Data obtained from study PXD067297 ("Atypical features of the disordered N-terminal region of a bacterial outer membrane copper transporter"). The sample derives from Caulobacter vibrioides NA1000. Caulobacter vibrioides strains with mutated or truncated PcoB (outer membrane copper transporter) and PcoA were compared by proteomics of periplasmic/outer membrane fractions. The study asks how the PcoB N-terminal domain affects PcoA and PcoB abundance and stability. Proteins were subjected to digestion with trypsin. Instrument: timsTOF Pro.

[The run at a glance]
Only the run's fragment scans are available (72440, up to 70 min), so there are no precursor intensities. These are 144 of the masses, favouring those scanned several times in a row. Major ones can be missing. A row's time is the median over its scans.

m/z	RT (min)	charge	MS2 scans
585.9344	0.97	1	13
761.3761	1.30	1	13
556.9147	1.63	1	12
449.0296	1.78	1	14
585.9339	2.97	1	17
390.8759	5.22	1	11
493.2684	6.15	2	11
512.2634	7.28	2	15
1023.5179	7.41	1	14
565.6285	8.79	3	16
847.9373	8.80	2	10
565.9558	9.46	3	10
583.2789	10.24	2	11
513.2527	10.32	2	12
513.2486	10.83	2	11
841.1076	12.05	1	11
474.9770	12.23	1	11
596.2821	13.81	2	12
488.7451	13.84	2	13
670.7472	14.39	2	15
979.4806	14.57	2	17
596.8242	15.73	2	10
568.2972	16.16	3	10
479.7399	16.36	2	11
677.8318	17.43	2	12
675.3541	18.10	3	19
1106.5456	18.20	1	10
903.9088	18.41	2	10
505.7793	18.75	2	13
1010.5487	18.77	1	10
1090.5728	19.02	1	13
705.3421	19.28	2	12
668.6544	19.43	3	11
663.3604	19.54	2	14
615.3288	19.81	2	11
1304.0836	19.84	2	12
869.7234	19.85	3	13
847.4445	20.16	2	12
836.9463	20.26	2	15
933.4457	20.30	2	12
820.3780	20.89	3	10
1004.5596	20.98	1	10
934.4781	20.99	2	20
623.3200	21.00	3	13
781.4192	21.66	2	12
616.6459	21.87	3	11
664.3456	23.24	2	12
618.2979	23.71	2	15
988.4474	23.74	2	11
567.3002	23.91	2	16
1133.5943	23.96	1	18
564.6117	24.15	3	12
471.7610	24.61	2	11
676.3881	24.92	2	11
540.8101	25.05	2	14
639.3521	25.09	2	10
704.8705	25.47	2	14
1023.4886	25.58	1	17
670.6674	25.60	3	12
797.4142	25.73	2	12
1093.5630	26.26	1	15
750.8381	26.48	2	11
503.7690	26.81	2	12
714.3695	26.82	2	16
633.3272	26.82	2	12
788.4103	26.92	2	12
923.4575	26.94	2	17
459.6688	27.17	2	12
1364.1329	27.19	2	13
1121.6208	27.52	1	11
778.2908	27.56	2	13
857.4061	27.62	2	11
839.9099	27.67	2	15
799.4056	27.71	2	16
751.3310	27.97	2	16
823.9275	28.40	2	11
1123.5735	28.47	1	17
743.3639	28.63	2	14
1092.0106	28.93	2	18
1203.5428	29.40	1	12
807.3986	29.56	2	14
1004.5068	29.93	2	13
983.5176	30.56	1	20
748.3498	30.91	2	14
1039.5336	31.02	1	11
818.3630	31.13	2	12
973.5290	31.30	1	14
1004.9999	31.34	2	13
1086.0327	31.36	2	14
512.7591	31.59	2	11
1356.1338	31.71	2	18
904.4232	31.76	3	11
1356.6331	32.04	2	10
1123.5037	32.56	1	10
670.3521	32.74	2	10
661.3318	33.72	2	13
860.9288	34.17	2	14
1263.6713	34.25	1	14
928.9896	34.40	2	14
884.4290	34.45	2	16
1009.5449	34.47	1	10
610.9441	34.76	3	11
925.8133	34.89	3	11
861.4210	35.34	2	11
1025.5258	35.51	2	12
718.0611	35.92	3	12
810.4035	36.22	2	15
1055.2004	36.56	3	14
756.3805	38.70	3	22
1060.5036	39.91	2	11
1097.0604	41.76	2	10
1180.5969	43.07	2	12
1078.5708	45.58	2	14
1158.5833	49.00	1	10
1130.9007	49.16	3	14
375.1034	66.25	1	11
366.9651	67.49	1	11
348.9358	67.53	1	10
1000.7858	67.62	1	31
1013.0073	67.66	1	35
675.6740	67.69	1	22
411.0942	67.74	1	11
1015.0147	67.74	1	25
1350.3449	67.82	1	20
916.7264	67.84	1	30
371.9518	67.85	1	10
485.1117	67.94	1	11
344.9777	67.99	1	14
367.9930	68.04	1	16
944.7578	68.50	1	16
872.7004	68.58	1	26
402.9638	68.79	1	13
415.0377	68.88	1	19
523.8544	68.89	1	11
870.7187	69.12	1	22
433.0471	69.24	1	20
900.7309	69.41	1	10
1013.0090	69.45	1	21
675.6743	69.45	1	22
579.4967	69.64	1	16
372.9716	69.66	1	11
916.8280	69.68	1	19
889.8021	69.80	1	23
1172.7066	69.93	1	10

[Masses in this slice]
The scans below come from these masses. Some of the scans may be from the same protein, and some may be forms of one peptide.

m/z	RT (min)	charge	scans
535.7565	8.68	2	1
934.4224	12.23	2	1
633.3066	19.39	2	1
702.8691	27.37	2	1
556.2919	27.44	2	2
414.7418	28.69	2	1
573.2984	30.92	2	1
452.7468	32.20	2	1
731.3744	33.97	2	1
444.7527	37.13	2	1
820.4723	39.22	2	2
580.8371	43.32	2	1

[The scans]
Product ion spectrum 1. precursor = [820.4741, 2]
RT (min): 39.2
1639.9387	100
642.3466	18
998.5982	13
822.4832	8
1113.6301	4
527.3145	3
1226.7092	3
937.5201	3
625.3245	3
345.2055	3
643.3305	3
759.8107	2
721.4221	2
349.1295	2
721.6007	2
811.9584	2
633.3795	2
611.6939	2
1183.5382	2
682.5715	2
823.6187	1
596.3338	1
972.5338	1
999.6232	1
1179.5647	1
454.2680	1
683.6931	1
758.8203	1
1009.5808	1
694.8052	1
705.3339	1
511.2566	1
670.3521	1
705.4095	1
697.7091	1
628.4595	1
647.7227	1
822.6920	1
What each peak is: 998.5982 (y10); 1113.6301 (y11); 1226.7092 (y12); 527.3145 (b5); 642.3466 (b6); 937.5201 (b9); 625.3245 (b6-NH3); 596.3338 (b12-NH3(2+)); 811.9584 (precursor-NH3(2+)); 1639.9387 (precursor); 454.2680 (int. PVVAS)
Interpretation: AKVDLDPVVASIGLSR (prob. 0.90)

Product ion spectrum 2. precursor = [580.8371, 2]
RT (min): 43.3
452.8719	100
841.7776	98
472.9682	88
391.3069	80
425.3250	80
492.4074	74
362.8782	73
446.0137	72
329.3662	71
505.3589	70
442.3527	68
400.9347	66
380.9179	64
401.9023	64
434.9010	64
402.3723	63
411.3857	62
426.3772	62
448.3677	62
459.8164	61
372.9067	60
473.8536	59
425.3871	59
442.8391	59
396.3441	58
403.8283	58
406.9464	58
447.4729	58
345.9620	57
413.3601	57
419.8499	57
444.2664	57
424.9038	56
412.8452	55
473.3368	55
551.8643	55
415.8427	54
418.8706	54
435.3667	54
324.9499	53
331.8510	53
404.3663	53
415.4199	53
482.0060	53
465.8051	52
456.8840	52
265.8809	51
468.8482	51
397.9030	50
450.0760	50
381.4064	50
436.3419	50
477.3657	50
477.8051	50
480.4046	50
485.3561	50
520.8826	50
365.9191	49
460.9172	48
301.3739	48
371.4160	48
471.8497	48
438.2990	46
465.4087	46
What each peak is: no ion series assigned
Interpretation: not identified

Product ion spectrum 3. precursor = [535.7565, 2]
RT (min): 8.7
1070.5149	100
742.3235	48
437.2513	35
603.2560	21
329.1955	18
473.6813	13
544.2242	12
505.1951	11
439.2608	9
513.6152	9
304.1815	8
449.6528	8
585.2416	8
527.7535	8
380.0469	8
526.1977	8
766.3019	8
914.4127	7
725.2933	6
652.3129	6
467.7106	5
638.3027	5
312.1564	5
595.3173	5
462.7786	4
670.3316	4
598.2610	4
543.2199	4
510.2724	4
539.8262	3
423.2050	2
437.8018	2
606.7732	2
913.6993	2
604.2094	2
What each peak is: 329.1955 (y3); 652.3129 (y6); 914.4127 (y8); 304.1815 (b2); 742.3235 (b6); 725.2933 (b6-NH3); 1070.5149 (precursor)
Interpretation: RFDHADPGR (prob. 0.95)

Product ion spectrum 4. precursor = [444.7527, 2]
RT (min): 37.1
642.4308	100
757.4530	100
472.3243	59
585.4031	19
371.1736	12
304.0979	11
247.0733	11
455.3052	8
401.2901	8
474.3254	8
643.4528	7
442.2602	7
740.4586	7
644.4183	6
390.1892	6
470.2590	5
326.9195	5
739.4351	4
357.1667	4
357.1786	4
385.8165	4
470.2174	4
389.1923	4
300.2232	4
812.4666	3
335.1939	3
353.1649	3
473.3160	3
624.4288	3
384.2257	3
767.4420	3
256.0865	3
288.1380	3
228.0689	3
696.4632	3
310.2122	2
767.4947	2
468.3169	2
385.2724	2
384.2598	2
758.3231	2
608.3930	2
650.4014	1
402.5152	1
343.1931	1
What each peak is: 401.2901 (y3); 472.3243 (y4); 585.4031 (y5); 642.4308 (y6); 757.4530 (y7); 247.0733 (b2); 304.0979 (b3); 384.2598 (y3-NH3); 455.3052 (y4-NH3); 739.4351 (y7-H2O); 357.1786 (int. DGLA)
Interpretation: MDGLALLR (prob. 0.99)

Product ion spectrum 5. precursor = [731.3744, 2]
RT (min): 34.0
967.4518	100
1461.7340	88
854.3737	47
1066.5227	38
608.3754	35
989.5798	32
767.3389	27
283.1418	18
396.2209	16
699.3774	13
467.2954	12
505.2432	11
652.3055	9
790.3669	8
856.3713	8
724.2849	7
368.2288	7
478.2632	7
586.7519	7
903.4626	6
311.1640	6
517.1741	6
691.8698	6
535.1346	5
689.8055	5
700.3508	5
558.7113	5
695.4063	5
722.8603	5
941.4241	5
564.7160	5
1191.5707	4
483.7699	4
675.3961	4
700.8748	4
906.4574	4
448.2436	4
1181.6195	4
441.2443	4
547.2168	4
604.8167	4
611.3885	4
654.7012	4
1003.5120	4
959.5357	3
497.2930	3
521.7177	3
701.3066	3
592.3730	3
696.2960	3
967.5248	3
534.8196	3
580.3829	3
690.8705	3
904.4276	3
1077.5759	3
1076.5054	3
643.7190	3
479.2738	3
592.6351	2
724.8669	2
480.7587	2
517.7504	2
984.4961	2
What each peak is: 505.2432 (y4); 652.3055 (y5); 767.3389 (y6); 854.3737 (y7); 967.4518 (y8); 1066.5227 (y9); 283.1418 (b3); 396.2209 (b4); 608.3754 (b6); 695.4063 (b7); 441.2443 (y4-CH4SO); 790.3669 (y7-CH4SO); 478.2632 (b5-NH3); 368.2288 (a4); 580.3829 (a6); 699.3774 (precursor-CH4SO(2+)); 722.8603 (precursor-NH3(2+)); 1461.7340 (precursor)
Interpretation: PANLVISDFNM[Oxidation]PK (prob. 0.99)

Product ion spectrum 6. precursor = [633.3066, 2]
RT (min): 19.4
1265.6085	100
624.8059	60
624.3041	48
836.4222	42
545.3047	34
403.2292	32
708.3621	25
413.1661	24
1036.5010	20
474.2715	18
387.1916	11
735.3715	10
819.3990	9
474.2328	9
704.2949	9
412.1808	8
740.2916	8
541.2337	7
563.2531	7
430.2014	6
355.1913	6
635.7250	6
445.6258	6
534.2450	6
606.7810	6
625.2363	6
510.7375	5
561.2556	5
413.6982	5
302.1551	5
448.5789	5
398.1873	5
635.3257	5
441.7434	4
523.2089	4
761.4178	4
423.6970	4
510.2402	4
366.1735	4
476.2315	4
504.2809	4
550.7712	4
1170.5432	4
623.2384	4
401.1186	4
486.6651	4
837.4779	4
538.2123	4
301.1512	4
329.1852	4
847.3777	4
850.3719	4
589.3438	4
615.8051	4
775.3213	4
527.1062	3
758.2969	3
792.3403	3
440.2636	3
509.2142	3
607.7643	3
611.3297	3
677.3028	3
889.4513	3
What each peak is: 403.2292 (y3); 474.2715 (y4); 545.3047 (y5); 708.3621 (y6); 836.4222 (y7); 1036.5010 (y9); 301.1512 (b3); 430.2014 (b4); 792.3403 (b7); 819.3990 (y7-NH3); 474.2328 (y8-H2O(2+)); 510.2402 (y9-NH3(2+)); 412.1808 (b4-H2O); 413.1661 (b4-NH3); 541.2337 (b5-NH3); 704.2949 (b6-NH3); 775.3213 (b7-NH3); 624.3041 (precursor-H2O(2+)); 624.8059 (precursor-NH3(2+)); 1265.6085 (precursor); 510.7375 (y9-NH3(2+) isotope)
Interpretation: QTAEQYAALDR (prob. 0.99)

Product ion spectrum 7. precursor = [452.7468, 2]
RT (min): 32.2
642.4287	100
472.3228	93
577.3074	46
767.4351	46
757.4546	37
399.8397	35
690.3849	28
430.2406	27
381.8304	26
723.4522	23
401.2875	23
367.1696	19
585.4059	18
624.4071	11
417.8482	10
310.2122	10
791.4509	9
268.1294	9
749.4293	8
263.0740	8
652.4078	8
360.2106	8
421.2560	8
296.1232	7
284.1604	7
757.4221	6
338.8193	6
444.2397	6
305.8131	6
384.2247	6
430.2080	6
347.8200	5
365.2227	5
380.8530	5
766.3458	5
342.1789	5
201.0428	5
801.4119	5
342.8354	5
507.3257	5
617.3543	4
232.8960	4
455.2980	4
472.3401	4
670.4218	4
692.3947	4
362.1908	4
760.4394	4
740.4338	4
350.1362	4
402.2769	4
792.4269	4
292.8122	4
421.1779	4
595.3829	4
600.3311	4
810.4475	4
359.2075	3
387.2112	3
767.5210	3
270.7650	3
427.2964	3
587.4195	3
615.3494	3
Against scan 4, this peptide measures about 15.99 Da heavier. The peaks in common include scan 4's y3, y4, y5, y6 and y7.
What each peak is: 401.2875 (y3); 472.3228 (y4); 585.4059 (y5); 642.4287 (y6); 757.4546 (y7); 455.2980 (y4-NH3); 740.4338 (y7-NH3); 444.2397 (precursor-NH3(2+))
Interpretation: M[Oxidation]DGLALLR (prob. 0.99)

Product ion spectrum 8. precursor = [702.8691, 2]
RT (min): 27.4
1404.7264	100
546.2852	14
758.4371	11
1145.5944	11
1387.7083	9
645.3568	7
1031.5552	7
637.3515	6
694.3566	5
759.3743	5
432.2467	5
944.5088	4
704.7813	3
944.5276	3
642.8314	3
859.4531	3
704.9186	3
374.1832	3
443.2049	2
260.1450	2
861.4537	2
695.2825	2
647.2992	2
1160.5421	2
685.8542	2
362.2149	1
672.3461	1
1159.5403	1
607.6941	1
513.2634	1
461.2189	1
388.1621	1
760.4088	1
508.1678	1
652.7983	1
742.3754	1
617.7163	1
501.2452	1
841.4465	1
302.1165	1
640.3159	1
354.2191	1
What each peak is: 432.2467 (y4); 546.2852 (y5); 645.3568 (y6); 758.4371 (y7); 944.5276 (y8); 1031.5552 (y9); 1145.5944 (y10); 637.3515 (y11(2+)); 260.1450 (b2); 374.1832 (b3); 461.2189 (b4); 647.2992 (b5); 859.4531 (b7); 1159.5403 (b10); 443.2049 (b4-H2O); 742.3754 (b6-H2O); 841.4465 (b7-H2O); 694.3566 (precursor-NH3(2+)); 1404.7264 (precursor); 388.1621 (int. NSW); 501.2452 (int. NSWL); 1160.5421 (b10 isotope)
Interpretation: MKNSWLVNADVK (prob. 0.99)

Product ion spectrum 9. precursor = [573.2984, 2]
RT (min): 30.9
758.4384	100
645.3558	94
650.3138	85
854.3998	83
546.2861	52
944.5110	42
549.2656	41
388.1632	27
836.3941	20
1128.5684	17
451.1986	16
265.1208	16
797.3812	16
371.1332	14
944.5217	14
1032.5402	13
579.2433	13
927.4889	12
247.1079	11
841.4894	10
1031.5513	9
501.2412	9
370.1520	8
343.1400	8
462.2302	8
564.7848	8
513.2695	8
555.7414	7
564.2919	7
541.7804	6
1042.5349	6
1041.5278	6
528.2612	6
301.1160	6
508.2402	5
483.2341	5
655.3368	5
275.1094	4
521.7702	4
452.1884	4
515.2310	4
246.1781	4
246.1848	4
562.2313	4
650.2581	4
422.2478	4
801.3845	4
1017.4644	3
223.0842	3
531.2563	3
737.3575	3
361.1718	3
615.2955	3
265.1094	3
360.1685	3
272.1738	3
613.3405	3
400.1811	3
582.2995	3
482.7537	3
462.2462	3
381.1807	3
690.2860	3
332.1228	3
Compared with scan 8, this peptide measures about 259.14 Da lighter. Shared peaks include that scan's y5, y6, y7, y8 and y9. Moved by the same mass: scan 8's b5 to 388.1632 (b3 here).
What each peak is: 246.1781 (y2); 546.2861 (y5); 645.3558 (y6); 758.4384 (y7); 944.5217 (y8); 1031.5513 (y9); 388.1632 (b3); 501.2412 (b4); 927.4889 (y8-NH3); 370.1520 (b3-H2O); 371.1332 (b3-NH3); 483.2341 (b4-H2O); 582.2995 (b5-H2O); 360.1685 (a3); 564.2919 (precursor-H2O(2+)); 564.7848 (precursor-NH3(2+)); 301.1160 (int. NAD); 400.1811 (int. VNAD)
Interpretation: NSWLVNADVK (prob. 0.99)
Likely co-fragmented peptide: EYGFTSWEK, charge 2, m/z 573.76; its peaks: 462.2302 (y3); 549.2656 (y4); 650.3138 (y5); 797.3812 (y6); 854.3998 (y7); 1017.4644 (y8)

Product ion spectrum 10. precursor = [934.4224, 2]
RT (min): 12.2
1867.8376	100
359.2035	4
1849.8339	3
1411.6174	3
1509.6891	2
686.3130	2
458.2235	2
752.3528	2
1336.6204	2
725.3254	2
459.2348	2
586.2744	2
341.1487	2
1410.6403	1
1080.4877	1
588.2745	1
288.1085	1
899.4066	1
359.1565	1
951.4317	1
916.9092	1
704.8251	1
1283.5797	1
What each peak is: 359.2035 (y3); 588.2745 (y6); 725.3254 (y7); 951.4317 (y9); 1080.4877 (y10); 1410.6403 (y14); 1509.6891 (y15); 359.1565 (b4); 458.2235 (b5); 586.2744 (b7); 341.1487 (b4-H2O); 899.4066 (b10-H2O); 1867.8376 (precursor)
Interpretation: ADTAVGATTEPEHGGDPSR (prob. 0.90)

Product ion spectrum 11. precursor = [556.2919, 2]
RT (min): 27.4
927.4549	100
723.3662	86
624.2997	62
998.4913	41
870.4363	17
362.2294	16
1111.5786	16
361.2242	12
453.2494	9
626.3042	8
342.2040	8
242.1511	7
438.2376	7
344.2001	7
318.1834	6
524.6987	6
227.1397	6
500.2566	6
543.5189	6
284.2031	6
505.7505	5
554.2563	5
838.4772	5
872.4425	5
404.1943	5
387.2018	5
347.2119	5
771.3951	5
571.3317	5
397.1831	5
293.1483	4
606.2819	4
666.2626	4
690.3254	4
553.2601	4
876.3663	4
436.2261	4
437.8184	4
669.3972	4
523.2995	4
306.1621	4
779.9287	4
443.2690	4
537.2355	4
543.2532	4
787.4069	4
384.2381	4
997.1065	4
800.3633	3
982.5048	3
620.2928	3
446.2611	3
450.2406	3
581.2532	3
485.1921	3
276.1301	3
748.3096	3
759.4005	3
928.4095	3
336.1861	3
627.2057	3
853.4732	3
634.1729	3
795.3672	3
What each peak is: 438.2376 (y4); 553.2601 (y5); 624.2997 (y6); 723.3662 (y7); 870.4363 (y8); 927.4549 (y9); 998.4913 (y10); 242.1511 (b3); 293.1483 (y2-NH3); 606.2819 (y6-H2O); 1111.5786 (precursor); 318.1834 (int. FVA)
Interpretation: LAGFVADGAYK (prob. 0.99)

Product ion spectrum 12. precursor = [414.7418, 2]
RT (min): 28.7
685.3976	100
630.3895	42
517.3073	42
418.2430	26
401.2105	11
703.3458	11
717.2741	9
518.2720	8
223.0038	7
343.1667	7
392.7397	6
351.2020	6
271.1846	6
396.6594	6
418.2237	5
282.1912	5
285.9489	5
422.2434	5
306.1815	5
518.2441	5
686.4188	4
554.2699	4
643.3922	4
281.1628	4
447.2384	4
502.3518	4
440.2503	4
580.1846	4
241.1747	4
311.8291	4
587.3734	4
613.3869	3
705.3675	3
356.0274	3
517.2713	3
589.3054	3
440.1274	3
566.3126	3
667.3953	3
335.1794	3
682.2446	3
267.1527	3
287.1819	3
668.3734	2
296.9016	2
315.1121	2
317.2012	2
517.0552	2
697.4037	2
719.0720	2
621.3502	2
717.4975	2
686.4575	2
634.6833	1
What each peak is: no ion series assigned
Interpretation: unknown

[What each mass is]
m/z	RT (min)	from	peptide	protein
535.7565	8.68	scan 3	RFDHADPGR	lpxB
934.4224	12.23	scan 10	ADTAVGATTEPEHGGDPSR	Ubiquinol-cytochrome c reductase iron-sulfur subunit (A0A0H3C5K1)
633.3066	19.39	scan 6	QTAEQYAALDR	lpxB
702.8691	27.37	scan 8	MKNSWLVNADVK	ompW
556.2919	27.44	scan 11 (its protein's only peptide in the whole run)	LAGFVADGAYK	DUF2975 domain-containing protein (A0A0H3CBG0) (rests on one peptide)
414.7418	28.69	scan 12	unknown	-
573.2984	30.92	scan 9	NSWLVNADVK	ompW
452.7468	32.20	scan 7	M[Oxidation]DGLALLR	Chemotaxis receiver domain protein cheYII (A0A0H3C4P3)
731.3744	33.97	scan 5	PANLVISDFNM[Oxidation]PK	Chemotaxis receiver domain protein cheYII (A0A0H3C4P3)
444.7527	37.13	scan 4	MDGLALLR	Chemotaxis receiver domain protein cheYII (A0A0H3C4P3)
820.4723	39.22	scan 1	AKVDLDPVVASIGLSR	ompW
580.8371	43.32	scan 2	unknown	-

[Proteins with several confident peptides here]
- Scans 1, 8 and 9: 3 peptides of OmpW family outer membrane cation channel (ompW, A0A0H3C811). These scans cover residues 169-180 and 197-212 of its 214 residues.
- Scans 3 and 6: 2 peptides of Lipid-A-disaccharide synthase (lpxB, A0A0H3C7X4). These scans cover residues 177-185 and 358-368 of its 398 residues.
- Scans 4, 5 and 7: 2 peptides of Chemotaxis receiver domain protein cheYII (CCNA_00446, A0A0H3C4P3). These scans cover residues 51-71 of its 129 residues.